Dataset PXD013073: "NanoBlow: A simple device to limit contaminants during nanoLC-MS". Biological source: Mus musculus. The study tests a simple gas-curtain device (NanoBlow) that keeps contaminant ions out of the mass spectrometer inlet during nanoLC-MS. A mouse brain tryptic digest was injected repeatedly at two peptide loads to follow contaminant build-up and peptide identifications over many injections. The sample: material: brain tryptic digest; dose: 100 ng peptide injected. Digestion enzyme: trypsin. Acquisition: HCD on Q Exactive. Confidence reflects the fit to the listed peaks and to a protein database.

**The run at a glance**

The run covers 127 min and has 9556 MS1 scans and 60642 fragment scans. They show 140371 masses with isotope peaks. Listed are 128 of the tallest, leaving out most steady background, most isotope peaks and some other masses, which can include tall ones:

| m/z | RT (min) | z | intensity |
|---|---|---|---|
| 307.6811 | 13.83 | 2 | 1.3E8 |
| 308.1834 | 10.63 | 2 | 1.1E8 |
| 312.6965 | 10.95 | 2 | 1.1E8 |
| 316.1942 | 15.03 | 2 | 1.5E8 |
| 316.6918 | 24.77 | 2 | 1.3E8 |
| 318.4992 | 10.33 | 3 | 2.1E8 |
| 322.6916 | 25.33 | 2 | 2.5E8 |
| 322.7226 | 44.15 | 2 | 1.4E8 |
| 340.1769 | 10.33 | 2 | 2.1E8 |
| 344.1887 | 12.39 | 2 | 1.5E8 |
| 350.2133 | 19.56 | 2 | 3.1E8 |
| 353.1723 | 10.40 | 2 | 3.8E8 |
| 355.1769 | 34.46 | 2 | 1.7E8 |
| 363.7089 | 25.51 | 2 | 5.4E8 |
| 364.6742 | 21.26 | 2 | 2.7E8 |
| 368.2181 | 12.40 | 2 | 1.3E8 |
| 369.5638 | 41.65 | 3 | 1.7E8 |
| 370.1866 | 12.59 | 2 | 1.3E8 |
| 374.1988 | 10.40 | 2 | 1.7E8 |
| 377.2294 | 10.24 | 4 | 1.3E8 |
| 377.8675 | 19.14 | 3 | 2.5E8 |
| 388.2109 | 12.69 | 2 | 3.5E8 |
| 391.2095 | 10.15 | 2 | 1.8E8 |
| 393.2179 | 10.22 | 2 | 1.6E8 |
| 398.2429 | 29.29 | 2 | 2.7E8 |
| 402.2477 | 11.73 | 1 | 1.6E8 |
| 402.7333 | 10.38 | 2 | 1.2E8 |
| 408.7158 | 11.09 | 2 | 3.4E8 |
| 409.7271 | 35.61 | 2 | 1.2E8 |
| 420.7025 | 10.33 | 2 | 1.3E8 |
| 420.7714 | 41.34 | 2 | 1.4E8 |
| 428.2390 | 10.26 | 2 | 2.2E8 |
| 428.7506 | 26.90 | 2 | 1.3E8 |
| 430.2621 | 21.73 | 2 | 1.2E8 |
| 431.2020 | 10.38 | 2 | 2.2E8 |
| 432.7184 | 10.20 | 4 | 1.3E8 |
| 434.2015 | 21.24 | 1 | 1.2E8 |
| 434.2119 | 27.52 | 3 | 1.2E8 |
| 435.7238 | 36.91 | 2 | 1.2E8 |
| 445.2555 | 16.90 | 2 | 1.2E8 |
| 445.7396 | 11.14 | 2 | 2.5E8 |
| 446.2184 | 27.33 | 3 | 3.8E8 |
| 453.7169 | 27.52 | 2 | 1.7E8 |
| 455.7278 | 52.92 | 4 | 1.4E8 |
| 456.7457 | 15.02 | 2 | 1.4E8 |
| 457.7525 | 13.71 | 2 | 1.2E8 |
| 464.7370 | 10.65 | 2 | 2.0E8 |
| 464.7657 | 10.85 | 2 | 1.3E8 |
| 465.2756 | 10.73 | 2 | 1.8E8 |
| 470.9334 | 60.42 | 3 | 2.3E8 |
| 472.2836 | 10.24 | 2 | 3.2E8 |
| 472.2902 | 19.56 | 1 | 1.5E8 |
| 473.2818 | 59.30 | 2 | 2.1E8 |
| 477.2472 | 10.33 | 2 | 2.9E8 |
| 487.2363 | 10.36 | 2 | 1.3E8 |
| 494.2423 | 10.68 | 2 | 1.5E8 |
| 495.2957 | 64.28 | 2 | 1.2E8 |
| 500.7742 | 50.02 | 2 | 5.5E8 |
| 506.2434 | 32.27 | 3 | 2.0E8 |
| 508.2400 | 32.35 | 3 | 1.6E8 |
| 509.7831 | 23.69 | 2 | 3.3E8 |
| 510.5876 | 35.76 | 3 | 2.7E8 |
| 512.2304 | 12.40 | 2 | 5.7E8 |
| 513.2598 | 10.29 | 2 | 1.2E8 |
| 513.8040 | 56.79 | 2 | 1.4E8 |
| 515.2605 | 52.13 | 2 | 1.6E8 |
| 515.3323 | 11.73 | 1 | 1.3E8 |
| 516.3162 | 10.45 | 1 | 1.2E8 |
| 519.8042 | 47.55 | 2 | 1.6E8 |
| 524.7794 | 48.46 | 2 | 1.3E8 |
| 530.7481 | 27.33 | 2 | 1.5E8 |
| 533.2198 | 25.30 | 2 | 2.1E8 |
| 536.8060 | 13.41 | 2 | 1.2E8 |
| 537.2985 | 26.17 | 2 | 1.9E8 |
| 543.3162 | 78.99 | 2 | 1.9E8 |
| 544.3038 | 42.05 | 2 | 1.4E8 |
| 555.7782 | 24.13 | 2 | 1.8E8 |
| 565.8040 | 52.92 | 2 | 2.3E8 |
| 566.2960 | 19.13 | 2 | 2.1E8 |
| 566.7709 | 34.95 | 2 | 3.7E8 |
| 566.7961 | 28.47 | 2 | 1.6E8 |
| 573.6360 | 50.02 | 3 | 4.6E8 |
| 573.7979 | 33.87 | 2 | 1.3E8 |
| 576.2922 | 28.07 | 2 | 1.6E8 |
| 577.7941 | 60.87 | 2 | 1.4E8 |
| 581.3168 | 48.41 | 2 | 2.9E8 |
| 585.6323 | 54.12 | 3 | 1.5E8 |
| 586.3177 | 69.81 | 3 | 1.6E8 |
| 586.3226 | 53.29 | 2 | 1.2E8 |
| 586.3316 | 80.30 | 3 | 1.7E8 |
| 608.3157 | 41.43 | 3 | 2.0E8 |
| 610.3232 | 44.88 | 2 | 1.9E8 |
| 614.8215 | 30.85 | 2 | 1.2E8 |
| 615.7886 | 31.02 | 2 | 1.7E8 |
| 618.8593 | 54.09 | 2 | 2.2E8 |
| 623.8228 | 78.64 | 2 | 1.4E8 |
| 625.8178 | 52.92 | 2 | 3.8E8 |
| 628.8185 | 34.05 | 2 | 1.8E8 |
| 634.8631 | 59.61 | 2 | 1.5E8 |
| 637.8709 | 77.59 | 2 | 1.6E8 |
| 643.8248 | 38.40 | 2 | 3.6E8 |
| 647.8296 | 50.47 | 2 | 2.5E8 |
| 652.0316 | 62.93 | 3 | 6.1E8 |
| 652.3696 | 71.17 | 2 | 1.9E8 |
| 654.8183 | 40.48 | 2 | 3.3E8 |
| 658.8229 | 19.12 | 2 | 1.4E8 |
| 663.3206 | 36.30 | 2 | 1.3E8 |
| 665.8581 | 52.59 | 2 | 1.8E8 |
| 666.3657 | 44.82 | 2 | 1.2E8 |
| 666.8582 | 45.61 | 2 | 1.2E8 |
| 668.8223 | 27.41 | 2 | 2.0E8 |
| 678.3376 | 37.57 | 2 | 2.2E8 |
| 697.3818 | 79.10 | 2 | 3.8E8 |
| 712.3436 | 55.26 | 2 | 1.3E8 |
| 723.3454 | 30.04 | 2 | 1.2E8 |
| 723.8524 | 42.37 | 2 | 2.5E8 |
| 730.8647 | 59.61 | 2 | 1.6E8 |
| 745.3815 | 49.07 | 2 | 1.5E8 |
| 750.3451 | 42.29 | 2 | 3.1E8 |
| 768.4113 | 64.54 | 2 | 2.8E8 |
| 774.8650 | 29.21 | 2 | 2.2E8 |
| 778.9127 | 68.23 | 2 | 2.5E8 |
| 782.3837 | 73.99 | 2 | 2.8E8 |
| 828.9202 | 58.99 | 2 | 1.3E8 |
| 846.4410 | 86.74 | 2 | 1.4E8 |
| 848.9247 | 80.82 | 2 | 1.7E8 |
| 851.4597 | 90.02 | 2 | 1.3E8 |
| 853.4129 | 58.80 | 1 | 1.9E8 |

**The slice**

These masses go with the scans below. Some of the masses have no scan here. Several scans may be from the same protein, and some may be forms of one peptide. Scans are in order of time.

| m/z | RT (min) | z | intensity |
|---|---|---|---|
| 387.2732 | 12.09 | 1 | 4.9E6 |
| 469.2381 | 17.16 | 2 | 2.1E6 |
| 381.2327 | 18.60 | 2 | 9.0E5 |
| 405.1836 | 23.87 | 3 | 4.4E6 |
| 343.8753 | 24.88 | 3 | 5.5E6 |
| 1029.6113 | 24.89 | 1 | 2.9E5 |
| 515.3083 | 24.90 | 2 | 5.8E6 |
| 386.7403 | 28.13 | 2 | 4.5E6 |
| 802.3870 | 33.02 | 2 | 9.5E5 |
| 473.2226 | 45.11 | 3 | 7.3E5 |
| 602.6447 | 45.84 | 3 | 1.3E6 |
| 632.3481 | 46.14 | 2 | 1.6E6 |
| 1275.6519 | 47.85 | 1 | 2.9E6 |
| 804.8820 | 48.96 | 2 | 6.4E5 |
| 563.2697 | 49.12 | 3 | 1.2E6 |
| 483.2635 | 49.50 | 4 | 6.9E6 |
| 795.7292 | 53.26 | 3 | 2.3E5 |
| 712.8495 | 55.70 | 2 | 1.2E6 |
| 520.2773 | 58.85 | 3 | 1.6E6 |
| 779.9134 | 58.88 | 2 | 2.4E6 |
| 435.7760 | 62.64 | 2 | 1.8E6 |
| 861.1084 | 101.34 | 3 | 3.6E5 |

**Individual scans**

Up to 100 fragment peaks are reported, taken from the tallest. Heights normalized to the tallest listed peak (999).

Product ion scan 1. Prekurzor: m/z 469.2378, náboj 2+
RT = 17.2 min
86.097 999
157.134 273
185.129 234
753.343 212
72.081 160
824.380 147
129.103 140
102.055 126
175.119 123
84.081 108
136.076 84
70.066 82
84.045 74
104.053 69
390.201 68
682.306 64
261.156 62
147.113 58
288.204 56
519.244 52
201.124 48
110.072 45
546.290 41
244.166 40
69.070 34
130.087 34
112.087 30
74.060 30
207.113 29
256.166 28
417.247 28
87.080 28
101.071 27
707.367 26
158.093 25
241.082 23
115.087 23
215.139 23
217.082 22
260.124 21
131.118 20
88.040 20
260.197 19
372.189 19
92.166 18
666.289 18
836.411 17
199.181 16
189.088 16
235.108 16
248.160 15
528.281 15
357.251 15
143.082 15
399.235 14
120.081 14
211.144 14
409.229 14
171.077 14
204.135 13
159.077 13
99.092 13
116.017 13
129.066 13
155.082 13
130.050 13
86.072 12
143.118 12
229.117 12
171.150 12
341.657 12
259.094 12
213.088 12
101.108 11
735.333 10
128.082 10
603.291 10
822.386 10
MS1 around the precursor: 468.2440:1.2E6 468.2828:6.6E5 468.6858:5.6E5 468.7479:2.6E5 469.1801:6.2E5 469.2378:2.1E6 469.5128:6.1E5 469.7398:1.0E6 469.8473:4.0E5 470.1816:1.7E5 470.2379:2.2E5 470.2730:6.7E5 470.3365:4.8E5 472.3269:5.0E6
Rank 1: IAAYEEGGK, 99%
From: 1-phosphatidylinositol 4,5-bisphosphate phosphodiesterase beta-1 (Plcb1, Q9Z1B3)
Peak identities: 84.05 E-H2O immonium; 84.08 K-NH3 immonium; 86.10 L/I immonium; 101.11 K immonium; 102.06 E immonium; 115.09 internal AA-CO; 129.10 y1-H2O; 130.09 y1-NH3; 136.08 Y immonium; 143.08 internal AA; 147.11 y1; 157.13 a2; 185.13 b2; 204.14 y2; 207.11 internal AY-CO; 235.11 internal AY; 241.08 internal EE-H2O; 256.17 b3; 259.09 internal EE; 260.12 y5++; 261.16 y3; 341.66 y6++; 372.19 y4-H2O; 390.20 y4; 519.24 y5; 682.31 y6; 735.33 y7-H2O; 753.34 y7; 824.38 y8

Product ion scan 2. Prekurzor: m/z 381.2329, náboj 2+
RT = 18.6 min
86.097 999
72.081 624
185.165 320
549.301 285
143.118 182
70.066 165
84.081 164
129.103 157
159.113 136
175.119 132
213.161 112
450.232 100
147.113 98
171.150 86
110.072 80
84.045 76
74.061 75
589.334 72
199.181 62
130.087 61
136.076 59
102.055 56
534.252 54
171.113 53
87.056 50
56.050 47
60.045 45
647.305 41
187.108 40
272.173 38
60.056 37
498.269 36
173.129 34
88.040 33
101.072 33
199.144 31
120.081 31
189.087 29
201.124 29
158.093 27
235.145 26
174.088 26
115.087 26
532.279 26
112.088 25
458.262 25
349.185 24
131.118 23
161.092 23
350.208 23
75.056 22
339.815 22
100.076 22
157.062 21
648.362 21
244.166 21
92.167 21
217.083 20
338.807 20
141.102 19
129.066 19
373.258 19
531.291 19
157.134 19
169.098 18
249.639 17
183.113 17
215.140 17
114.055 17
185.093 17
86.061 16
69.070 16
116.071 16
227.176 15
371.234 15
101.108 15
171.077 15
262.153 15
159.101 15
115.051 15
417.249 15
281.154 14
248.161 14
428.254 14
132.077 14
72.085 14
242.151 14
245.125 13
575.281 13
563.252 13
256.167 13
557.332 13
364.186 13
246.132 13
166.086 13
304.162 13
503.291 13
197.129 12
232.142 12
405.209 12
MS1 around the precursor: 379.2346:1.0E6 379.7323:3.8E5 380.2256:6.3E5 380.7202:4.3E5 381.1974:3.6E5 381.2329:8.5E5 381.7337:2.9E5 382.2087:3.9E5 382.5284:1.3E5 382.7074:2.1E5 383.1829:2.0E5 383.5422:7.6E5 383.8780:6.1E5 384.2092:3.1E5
Rank 1: LVVTSSR, 95%
From: WD repeat-containing protein 37 (Wdr37, Q8CBE3)
Peak identities: 60.05 S immonium; 72.08 V immonium; 74.06 T immonium; 86.10 L/I immonium; 112.09 R-NH3 immonium; 158.09 y1-NH3; 161.09 internal TS-CO; 171.08 internal TS-H2O; 171.15 internal VV-CO; 173.13 internal VT-CO; 175.12 y1; 183.11 internal VT-H2O; 185.17 a2; 189.09 internal TS; 199.14 internal VV; 201.12 internal VT; 213.16 b2; 245.13 y2-NH3; 262.15 y2; 349.19 y3; 450.23 y4; 531.29 y5-H2O; 532.28 y5-NH3; 549.30 y5

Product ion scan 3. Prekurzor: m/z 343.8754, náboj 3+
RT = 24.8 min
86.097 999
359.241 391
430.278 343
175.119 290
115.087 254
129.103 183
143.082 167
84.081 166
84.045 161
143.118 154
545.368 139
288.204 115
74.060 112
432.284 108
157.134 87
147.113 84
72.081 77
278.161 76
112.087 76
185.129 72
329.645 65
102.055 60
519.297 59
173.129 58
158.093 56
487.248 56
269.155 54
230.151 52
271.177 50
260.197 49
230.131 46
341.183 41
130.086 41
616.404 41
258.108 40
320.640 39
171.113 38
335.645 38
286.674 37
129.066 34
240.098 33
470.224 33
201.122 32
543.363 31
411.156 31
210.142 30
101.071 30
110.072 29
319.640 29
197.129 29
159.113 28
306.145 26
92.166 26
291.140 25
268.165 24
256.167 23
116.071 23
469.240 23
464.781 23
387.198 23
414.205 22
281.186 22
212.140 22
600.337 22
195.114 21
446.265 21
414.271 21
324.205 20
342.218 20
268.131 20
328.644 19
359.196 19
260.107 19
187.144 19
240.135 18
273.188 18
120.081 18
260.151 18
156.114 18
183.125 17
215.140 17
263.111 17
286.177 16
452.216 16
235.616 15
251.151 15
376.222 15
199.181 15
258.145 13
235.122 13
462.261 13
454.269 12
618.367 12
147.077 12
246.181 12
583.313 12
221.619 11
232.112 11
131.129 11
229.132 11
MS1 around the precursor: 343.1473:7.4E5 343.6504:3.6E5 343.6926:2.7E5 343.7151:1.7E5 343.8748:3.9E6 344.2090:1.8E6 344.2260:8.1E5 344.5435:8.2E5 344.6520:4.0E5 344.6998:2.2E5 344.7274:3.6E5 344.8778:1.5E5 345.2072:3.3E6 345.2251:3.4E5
Rank 1: TKEQLAALR, 99%
From: ATPase inhibitor, mitochondrial (Atp5if1, O35143)
Peak identities: 74.06 a1; 84.05 E-H2O immonium; 84.08 K-NH3 immonium; 86.10 L/I immonium; 101.07 Q immonium; 102.06 E immonium; 112.09 R-NH3 immonium; 115.09 internal AA-CO; 143.08 internal AA; 157.13 internal LA-CO; 158.09 y1-NH3; 175.12 y1; 185.13 internal LA; 212.14 b2-H2O; 230.15 b2; 235.12 b4-H2O++; 235.62 b4-NH3++; 240.10 internal EQ-H2O; 240.14 internal KE-H2O; 256.17 internal LAA; 258.11 internal EQ; 258.15 internal KE; 271.18 y2-NH3; 288.20 y2; 341.18 b3-H2O; 342.22 y3-NH3; 359.20 b3; 359.24 y3; 430.28 y4; 464.78 y8++; 469.24 b4-H2O; 470.22 b4-NH3; 487.25 b4; 543.36 y5; 583.31 b5-NH3; 600.34 b5

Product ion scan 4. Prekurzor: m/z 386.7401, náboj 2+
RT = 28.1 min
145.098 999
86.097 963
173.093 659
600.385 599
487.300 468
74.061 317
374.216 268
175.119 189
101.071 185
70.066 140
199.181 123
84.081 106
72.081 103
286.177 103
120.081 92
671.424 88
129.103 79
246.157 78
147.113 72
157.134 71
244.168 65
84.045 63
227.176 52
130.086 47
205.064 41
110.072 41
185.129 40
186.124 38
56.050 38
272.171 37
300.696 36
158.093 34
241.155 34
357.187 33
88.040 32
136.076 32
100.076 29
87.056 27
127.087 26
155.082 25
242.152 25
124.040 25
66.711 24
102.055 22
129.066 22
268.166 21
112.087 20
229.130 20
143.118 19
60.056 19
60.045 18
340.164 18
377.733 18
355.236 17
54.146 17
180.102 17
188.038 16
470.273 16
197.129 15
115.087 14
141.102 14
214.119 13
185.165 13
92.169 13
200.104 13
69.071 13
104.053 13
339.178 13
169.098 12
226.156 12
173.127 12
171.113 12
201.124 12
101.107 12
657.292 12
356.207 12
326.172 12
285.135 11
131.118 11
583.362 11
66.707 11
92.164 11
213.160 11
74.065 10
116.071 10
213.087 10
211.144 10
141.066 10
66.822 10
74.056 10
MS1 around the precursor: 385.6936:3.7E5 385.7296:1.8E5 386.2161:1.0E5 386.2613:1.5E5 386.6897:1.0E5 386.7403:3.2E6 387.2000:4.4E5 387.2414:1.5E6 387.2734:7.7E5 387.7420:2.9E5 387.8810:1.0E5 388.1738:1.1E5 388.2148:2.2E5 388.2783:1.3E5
Rank 1: TALLQAR, 90%
Peak identities: 74.06 a1; 84.05 Q-NH3 immonium; 86.10 L/I immonium; 101.07 Q immonium; 112.09 R-NH3 immonium; 145.10 a2; 155.08 b2-H2O; 157.13 internal AL-CO; 158.09 y1-NH3; 173.09 b2; 175.12 y1; 185.13 internal AL; 199.18 internal LL-CO; 200.10 internal QA; 227.18 internal LL; 229.13 y2-NH3; 242.15 internal LQ; 246.16 y2; 268.17 b3-H2O; 286.18 b3; 300.70 y5++; 355.24 internal LLQ; 356.21 y3-H2O; 357.19 y3-NH3; 374.22 y3; 377.73 prec-H2O++; 470.27 y4-NH3; 487.30 y4; 583.36 y5-NH3; 600.39 y5; 671.42 y6

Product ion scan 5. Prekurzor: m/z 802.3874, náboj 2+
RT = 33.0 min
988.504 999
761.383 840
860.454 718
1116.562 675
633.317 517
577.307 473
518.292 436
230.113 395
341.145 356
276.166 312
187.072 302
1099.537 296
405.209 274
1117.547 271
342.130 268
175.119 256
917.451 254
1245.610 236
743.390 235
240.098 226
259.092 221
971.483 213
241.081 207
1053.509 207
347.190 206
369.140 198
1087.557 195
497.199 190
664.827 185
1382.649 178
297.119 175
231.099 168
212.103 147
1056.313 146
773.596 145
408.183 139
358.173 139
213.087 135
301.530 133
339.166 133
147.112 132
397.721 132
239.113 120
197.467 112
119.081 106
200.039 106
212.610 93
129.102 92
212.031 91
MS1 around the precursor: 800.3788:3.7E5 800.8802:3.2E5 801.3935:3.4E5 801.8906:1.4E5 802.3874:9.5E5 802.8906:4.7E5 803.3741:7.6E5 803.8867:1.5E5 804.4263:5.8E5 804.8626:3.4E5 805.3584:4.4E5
Rank 1: EETQQQVQDLETR, 99%
From: Homer protein homolog 3 (Homer3, Q99JP6)
Peak identities: 175.12 y1; 212.10 internal TQ-H2O; 230.11 internal TQ; 231.10 a2; 241.08 b2-H2O; 259.09 b2; 276.17 y2; 342.13 b3-H2O; 358.17 internal TQQ; 405.21 y3; 518.29 y4; 633.32 y5; 664.83 y11-NH3++; 761.38 y6; 860.45 y7; 971.48 y8-NH3; 988.50 y8; 1099.54 y9-NH3; 1116.56 y9
Apparently also in the isolation window: EAGEQVASSPAEVAEK (2+), giving 147.11 y1; 347.19 y3; 743.39 y7; 917.45 y9; 1087.56 y11

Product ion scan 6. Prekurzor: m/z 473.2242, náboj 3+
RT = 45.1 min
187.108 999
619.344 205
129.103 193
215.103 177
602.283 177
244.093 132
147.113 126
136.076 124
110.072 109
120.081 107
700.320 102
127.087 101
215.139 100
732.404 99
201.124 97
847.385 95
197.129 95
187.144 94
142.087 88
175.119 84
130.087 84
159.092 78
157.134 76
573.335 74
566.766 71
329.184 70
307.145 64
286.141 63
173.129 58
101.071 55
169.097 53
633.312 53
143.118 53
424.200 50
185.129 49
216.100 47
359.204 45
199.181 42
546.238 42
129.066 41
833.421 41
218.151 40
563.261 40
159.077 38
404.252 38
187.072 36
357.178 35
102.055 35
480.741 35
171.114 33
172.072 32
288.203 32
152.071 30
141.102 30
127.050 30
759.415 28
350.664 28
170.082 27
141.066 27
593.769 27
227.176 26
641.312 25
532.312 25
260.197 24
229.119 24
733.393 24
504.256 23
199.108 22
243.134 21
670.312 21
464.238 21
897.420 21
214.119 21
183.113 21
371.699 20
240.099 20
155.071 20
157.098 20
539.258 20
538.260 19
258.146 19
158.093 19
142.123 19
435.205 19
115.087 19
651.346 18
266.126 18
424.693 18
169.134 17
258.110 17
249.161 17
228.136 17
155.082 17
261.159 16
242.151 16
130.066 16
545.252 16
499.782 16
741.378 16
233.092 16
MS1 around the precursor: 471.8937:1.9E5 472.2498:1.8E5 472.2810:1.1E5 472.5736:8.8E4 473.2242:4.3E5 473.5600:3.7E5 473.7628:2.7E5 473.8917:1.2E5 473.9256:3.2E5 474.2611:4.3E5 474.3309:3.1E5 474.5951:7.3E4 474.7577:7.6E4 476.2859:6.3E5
Rank 1: DVAGDIFHQQC[Carbamidomethyl]K, 99%
From: Glucose-6-phosphate 1-dehydrogenase X (G6pdx, Q00612)
Peak identities: 101.07 Q immonium; 110.07 H immonium; 120.08 F immonium; 129.07 internal AG; 129.10 y1-H2O; 130.09 y1-NH3; 143.12 internal VA-CO; 147.11 y1; 171.11 internal VA; 187.11 a2; 201.12 internal DI-CO; 215.10 b2; 228.14 internal VAG; 229.12 internal DI; 244.09 internal AGD; 258.15 a3; 261.16 internal IF; 266.13 internal HQ; 286.14 b3; 307.15 y2; 350.66 y5++; 357.18 internal AGDI; 424.20 y6++; 435.21 y3; 480.74 y7++; 538.26 y8++; 545.25 y4-H2O; 546.24 y4-NH3; 563.26 y4; 566.77 y9++; 593.77 y10-NH3++; 602.28 y10++; 700.32 y5; 847.39 y6

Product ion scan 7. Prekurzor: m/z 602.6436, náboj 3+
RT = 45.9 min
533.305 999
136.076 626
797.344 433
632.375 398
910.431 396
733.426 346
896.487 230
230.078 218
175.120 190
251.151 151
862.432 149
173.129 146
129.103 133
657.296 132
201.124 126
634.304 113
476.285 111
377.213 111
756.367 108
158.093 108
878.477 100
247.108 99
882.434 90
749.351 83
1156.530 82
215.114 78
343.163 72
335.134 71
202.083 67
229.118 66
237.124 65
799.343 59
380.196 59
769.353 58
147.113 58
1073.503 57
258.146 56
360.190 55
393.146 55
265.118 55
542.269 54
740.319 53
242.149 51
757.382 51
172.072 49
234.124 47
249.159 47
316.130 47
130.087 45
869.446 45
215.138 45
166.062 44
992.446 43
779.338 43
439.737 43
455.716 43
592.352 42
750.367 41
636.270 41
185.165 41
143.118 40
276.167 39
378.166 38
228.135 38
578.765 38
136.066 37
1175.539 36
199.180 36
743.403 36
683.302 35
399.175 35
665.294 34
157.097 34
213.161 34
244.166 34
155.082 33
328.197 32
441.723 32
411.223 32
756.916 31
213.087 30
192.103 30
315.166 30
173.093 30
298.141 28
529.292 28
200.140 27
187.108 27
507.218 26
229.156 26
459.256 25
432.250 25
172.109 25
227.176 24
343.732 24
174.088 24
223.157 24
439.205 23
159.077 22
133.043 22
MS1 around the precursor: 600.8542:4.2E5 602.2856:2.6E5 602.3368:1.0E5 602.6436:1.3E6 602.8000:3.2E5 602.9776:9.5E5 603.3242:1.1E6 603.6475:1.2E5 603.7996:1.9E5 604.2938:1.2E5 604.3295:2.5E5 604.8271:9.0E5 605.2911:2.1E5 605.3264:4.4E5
Rank 1: IHEDSTGGIYTVGVTTR, 99%
From: Kinesin-like protein KIF21A (Kif21a, Q9QXL2)
Peak identities: 129.10 internal VG-CO; 136.08 Y immonium; 157.10 internal VG; 158.09 y1-NH3; 159.08 internal TG; 173.13 internal TV-CO; 175.12 y1; 201.12 internal TV; 223.16 a2; 228.14 internal GGI; 237.12 internal YT-CO; 247.11 internal YT-H2O; 251.15 b2; 258.15 internal TVG; 265.12 internal YT; 276.17 y2; 360.19 y3-NH3; 377.21 y3; 380.20 b3; 399.18 b8++; 439.74 y8-H2O++; 455.72 b9++; 459.26 y4-NH3; 476.29 y4; 533.31 y5; 578.77 b11-H2O++; 632.38 y6; 665.29 b6-H2O; 683.30 b6; 733.43 y7; 740.32 b7; 769.35 a8; 779.34 b8-H2O; 797.34 b8; 878.48 y8-H2O; 882.43 a9; 896.49 y8; 910.43 b9; 1073.50 b10; 1156.53 b11-H2O

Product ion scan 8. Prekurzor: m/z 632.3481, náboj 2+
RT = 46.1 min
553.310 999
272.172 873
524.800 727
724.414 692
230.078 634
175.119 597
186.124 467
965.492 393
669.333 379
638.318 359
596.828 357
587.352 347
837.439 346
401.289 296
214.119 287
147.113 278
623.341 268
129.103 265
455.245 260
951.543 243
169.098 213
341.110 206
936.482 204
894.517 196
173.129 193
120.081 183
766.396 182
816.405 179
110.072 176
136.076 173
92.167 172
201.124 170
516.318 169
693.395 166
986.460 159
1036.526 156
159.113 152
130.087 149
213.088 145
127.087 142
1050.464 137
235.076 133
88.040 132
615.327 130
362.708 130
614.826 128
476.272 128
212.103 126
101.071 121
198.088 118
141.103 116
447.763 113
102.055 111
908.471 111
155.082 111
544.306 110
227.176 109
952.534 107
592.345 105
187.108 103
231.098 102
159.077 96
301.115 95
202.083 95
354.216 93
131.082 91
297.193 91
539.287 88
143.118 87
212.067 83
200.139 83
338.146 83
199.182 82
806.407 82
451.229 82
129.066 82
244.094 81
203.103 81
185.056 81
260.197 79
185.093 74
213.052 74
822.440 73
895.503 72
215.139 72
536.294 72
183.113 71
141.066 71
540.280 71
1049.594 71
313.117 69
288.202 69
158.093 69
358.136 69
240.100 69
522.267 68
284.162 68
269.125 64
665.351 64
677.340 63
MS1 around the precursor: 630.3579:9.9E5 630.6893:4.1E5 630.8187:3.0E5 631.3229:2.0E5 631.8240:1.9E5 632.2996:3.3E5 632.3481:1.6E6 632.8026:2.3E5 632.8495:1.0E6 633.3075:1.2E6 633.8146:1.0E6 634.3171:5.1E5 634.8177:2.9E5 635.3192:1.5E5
Rank 1: ASGPGGLHADLLR, 99%
From: Succinate-semialdehyde dehydrogenase, mitochondrial (Aldh5a1, Q8BWF0)
Peak identities: 88.04 D immonium; 110.07 H immonium; 131.08 a2; 141.07 b2-H2O; 158.09 y1-NH3; 159.08 b2; 175.12 y1; 198.09 b3-H2O; 212.10 internal GPG; 269.13 internal GPGG; 288.20 y2; 362.71 y6++; 401.29 y3; 447.76 y8++; 476.27 y9++; 516.32 y4; 522.27 b7-H2O; 524.80 y10++; 540.28 b7; 544.31 y11-H2O++; 553.31 y11++; 587.35 y5; 596.83 y12++; 623.34 prec-H2O++; 677.34 b8; 724.41 y6; 894.52 y8; 951.54 y9

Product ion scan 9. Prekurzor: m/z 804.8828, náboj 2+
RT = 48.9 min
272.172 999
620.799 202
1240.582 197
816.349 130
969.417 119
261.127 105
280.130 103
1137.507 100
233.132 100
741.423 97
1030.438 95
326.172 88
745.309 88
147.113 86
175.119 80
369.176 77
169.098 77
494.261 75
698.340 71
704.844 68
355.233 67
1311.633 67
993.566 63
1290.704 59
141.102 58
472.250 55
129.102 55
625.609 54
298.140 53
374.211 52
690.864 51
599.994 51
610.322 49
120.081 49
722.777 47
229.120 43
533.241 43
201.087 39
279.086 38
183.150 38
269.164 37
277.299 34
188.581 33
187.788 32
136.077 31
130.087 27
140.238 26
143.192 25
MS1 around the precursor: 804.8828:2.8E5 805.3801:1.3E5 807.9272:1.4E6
Rank 1: EAPAPLDVAGGEDDPR, 99%
From: Inactive phospholipase C-like protein 1 (Plcl1, Q3USB7)
Peak identities: 141.10 internal AP-CO; 169.10 internal AP; 175.12 y1; 201.09 b2; 229.12 internal LD; 272.17 y2; 280.13 b3-H2O; 298.14 b3; 326.17 internal PLD; 369.18 b4; 494.26 internal PAPLD; 620.80 y12++; 704.84 y14++; 745.31 y7; 816.35 y8; 1030.44 y10; 1240.58 y12; 1311.63 y13

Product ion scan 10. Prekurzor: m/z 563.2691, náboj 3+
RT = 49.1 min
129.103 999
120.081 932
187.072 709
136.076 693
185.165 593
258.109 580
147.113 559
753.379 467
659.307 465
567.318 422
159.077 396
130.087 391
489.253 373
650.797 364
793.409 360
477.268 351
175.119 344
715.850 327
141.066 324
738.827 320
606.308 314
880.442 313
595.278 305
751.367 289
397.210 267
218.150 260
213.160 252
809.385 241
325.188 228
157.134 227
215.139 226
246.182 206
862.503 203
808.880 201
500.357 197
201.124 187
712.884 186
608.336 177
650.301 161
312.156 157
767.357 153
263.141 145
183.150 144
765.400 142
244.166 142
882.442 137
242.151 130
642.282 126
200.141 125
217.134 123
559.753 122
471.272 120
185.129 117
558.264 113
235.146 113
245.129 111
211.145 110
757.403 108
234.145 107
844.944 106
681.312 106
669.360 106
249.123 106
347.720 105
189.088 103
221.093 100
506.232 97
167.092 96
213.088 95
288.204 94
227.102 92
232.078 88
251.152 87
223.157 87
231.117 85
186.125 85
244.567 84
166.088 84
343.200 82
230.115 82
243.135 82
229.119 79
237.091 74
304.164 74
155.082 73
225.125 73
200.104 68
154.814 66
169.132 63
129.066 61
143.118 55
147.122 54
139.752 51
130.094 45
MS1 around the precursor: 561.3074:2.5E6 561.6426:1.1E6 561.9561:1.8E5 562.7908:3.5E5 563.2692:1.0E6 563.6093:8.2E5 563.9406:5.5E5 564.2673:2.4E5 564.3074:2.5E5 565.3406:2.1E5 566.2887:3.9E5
Rank 1: none found

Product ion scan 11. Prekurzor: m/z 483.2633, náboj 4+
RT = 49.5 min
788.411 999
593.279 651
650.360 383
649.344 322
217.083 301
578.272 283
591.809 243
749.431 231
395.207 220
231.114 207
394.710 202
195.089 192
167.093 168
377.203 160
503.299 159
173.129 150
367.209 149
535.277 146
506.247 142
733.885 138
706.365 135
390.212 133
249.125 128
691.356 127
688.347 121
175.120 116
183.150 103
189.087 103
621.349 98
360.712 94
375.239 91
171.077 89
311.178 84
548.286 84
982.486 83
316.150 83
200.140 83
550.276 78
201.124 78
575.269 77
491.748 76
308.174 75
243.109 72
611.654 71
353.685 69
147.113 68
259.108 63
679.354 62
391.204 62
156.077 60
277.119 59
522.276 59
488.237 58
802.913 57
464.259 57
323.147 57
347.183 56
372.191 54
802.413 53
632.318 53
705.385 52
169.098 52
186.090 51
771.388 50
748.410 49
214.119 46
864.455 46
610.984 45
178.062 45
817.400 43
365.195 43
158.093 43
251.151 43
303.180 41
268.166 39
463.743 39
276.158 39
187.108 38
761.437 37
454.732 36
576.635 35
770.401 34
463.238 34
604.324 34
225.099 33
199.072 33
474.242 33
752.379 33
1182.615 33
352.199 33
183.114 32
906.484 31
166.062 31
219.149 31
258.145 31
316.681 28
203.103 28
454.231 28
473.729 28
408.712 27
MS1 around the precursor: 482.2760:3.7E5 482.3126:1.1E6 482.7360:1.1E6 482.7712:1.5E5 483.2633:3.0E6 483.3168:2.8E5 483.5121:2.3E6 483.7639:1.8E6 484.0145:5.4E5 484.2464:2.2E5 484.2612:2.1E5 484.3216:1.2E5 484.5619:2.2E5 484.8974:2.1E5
Rank 1: VNIHGGAVSLGHPIGMSGAR, 99%
From: Acetyl-CoA acetyltransferase, mitochondrial (Acat1, Q8QZT1)
Peak identities: 158.09 y1-NH3; 175.12 y1; 214.12 b2; 258.15 internal AVS; 268.17 internal PIG; 303.18 y3; 308.17 internal IHG; 323.15 internal HGGA; 365.20 internal NIH; 390.21 y4; 394.71 y8++; 395.21 internal SLGH; 454.23 y9-H2O++; 454.73 y9-NH3++; 463.24 y9++; 463.74 y9++ iso1; 464.26 b4; 491.75 y10++; 535.28 y17+++; 548.29 y11++; 578.27 y6; 591.81 y12++; 610.98 y19+++; 621.35 a7; 632.32 b7-NH3; 649.34 b7; 691.36 y7; 705.39 b15++; 733.89 y16++; 748.41 b8; 770.40 y8-H2O; 771.39 y8-NH3; 788.41 y8; 802.41 y17++; 802.91 y17++ iso1; 982.49 y10; 1182.62 y12

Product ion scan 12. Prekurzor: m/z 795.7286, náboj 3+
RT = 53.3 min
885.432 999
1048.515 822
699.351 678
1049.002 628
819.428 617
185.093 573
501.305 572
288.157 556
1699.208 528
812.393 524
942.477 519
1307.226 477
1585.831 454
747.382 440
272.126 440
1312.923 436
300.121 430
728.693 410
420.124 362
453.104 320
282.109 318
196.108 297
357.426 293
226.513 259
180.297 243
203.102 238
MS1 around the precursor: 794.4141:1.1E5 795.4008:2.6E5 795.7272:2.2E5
Rank 1: TTSPDLFESQSLTSASSKPSSAR at M+1, 55%
From: Epsin-2 (Epn2, Q8CHU3), if the peptide is right
Peak identities: 185.09 b2-H2O; 203.10 b2; 272.13 b3-H2O; 282.11 internal SPD-H2O; 300.12 internal SPD; 747.38 y15++; 819.43 y8; 885.43 y17++

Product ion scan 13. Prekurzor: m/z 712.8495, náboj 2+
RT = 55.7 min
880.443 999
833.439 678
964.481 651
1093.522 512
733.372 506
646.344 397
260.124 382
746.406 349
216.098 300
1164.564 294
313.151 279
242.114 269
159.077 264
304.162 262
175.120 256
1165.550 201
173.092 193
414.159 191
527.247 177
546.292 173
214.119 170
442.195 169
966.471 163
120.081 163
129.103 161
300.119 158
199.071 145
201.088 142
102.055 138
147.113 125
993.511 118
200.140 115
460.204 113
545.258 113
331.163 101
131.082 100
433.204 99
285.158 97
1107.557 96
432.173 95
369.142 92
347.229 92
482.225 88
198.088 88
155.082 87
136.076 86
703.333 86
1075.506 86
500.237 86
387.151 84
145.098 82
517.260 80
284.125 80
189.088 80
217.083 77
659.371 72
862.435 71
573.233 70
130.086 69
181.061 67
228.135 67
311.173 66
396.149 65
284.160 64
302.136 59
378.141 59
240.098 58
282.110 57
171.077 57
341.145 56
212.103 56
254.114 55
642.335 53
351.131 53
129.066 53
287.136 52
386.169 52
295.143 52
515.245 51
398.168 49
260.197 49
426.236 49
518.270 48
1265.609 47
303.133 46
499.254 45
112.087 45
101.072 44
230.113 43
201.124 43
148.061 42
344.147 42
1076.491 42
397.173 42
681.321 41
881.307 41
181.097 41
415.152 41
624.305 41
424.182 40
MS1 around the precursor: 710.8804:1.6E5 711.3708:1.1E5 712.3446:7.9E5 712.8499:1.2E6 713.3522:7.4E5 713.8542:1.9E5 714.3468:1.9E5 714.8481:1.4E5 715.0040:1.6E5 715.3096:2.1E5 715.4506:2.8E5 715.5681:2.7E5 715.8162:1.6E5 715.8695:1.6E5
Rank 1: ESTNIFSPSDSLK, 99%
From: Ataxin-10 (Atxn10, P28658)
Peak identities: 102.06 a1; 120.08 F immonium; 129.10 y1-H2O; 130.09 y1-NH3; 147.11 y1; 189.09 a2; 199.07 b2-H2O; 217.08 b2; 260.20 y2; 300.12 b3-H2O; 303.13 internal STN; 347.23 y3; 387.15 internal SPSD; 414.16 b4-H2O; 415.15 b4-NH3; 432.17 b4; 500.24 internal PSDSL; 517.26 a5; 527.25 b5-H2O; 545.26 b5; 646.34 y6; 733.37 y7; 862.44 y8-H2O; 880.44 y8
Apparently also in the isolation window: TGTAEMSSILEER (2+), giving 159.08 b2; 175.12 y1; 260.12 b3; 304.16 y2; 331.16 b4; 433.20 y3; 460.20 b5; 546.29 y4; 659.37 y5; 746.41 y6; 833.44 y7; 964.48 y8; 1093.52 y9; 1164.56 y10; 1265.61 y11

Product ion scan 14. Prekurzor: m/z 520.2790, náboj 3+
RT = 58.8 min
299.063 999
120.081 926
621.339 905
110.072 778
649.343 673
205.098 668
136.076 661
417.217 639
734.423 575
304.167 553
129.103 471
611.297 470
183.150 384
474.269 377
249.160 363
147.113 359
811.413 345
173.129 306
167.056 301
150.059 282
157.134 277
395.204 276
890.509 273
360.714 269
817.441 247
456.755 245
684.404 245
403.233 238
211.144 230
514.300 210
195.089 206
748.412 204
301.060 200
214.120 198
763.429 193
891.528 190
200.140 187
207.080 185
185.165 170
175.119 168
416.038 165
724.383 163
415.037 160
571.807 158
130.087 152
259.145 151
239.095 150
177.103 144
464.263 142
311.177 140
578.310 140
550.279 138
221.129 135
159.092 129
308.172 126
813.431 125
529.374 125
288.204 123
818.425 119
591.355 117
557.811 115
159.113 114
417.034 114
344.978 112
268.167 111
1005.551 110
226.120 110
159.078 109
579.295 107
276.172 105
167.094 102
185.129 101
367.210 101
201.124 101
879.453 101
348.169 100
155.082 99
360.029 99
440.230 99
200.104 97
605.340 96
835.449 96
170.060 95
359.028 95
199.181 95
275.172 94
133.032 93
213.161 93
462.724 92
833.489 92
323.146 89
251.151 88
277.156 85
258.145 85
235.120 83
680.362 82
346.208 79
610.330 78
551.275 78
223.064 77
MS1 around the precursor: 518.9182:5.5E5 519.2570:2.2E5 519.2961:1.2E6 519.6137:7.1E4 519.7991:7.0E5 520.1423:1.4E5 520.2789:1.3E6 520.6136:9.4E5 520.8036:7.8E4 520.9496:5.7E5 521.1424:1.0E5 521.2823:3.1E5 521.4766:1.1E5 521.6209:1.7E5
Against scan 11, this peptide measures about 371.21 Da lighter. The peaks in common include scan 11's b2, b4, b7 and b8. Shifted by that mass: that scan's y12 to 811.41 (y8 here).
Rank 1: VNIHGGAVSLGHPIGM, 99%
From: Acetyl-CoA acetyltransferase, mitochondrial (Acat1, Q8QZT1)
Peak identities: 110.07 H immonium; 150.06 y1; 207.08 y2; 214.12 b2; 258.15 internal AVS; 268.17 internal PIG; 308.17 internal IHG; 323.15 internal HGGA; 395.20 internal SLGH; 417.22 y4; 464.26 b4; 571.81 b12++; 578.31 b6; 611.30 y6; 649.34 b7; 724.38 y7; 748.41 b8; 811.41 y8; 817.44 b9-H2O; 818.43 b9-NH3; 835.45 b9; 1005.55 b11

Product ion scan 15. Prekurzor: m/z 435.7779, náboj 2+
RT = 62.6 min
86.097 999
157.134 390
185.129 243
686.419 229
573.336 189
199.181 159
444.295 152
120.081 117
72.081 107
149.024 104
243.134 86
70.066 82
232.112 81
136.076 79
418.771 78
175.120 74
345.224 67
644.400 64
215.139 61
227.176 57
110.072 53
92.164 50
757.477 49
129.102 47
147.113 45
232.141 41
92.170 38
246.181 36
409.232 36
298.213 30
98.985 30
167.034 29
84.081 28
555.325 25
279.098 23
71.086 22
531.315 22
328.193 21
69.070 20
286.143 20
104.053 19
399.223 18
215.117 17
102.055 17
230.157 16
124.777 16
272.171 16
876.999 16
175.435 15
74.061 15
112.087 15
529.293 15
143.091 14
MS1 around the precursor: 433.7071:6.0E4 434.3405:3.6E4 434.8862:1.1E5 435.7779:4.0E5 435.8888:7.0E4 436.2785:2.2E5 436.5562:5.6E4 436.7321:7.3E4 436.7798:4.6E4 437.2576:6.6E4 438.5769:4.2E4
Rank 1: ALLEVLGR, 99%
From: Hydroxyacylglutathione hydrolase, mitochondrial (Hagh, Q99KB8)
Peak identities: 72.08 V immonium; 86.10 L/I immonium; 102.06 E immonium; 112.09 R-NH3 immonium; 157.13 a2; 175.12 y1; 185.13 b2; 199.18 internal LL-CO; 215.12 y2-NH3; 215.14 internal LE-CO; 227.18 internal LL; 232.14 y2; 243.13 internal LE; 298.21 b3; 345.22 y3; 399.22 internal EVLG; 444.30 y4; 555.33 y5-H2O; 573.34 y5; 686.42 y6

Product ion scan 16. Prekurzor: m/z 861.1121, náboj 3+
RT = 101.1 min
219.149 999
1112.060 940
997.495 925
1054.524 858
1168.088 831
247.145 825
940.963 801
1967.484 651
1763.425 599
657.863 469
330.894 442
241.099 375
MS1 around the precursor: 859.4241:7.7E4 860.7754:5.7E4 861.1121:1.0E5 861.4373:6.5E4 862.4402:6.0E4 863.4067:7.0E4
Rank 1: VFLNNLC[Carbamidomethyl]PRPEIDN[Deamidated]IFSEFGAK, 50%
From: 1-phosphatidylinositol 4,5-bisphosphate phosphodiesterase beta-1 (Plcb1, Q9Z1B3), if the peptide is right
Peak identities: 219.15 a2; 247.15 b2; 940.96 y16++; 997.50 y17++; 1054.52 y18++; 1168.09 y20++

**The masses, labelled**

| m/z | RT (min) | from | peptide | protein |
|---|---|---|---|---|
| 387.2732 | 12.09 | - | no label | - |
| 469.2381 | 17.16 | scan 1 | IAAYEEGGK | Plcb1 |
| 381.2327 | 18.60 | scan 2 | LVVTSSR | Wdr37 |
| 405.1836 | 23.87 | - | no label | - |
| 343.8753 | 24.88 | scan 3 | TKEQLAALR | Atp5if1 |
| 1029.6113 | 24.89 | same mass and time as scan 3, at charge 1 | TKEQLAALR | Atp5if1 |
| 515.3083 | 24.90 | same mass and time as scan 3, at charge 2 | TKEQLAALR | Atp5if1 |
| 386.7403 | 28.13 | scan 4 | TALLQAR | - |
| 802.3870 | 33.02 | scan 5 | EETQQQVQDLETR | Homer3 |
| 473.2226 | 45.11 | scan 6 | DVAGDIFHQQC[Carbamidomethyl]K | G6pdx |
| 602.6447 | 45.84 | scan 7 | IHEDSTGGIYTVGVTTR | Kif21a |
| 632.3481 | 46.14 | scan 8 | ASGPGGLHADLLR | Aldh5a1 |
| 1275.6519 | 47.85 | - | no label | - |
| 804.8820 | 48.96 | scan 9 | EAPAPLDVAGGEDDPR | Plcl1 |
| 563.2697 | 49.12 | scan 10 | no label | - |
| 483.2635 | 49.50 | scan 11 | VNIHGGAVSLGHPIGMSGAR | Acat1 |
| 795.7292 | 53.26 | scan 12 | TTSPDLFESQSLTSASSKPSSAR at M+1 (uncertain) | Epn2, if the peptide is right |
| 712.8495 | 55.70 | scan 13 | ESTNIFSPSDSLK | Atxn10 |
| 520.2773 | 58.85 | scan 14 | VNIHGGAVSLGHPIGM | Acat1 |
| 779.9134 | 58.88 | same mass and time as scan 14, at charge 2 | VNIHGGAVSLGHPIGM | Acat1 |
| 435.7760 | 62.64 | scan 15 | ALLEVLGR | Hagh |
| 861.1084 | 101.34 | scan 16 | VFLNNLC[Carbamidomethyl]PRPEIDN[Deamidated]IFSEFGAK (only a guess) | Plcb1, if the peptide is right |

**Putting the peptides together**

- Scans 11 and 14: 2 peptides of Acetyl-CoA acetyltransferase, mitochondrial (Acat1, Q8QZT1). These scans cover residues 371-390 of its 424 residues.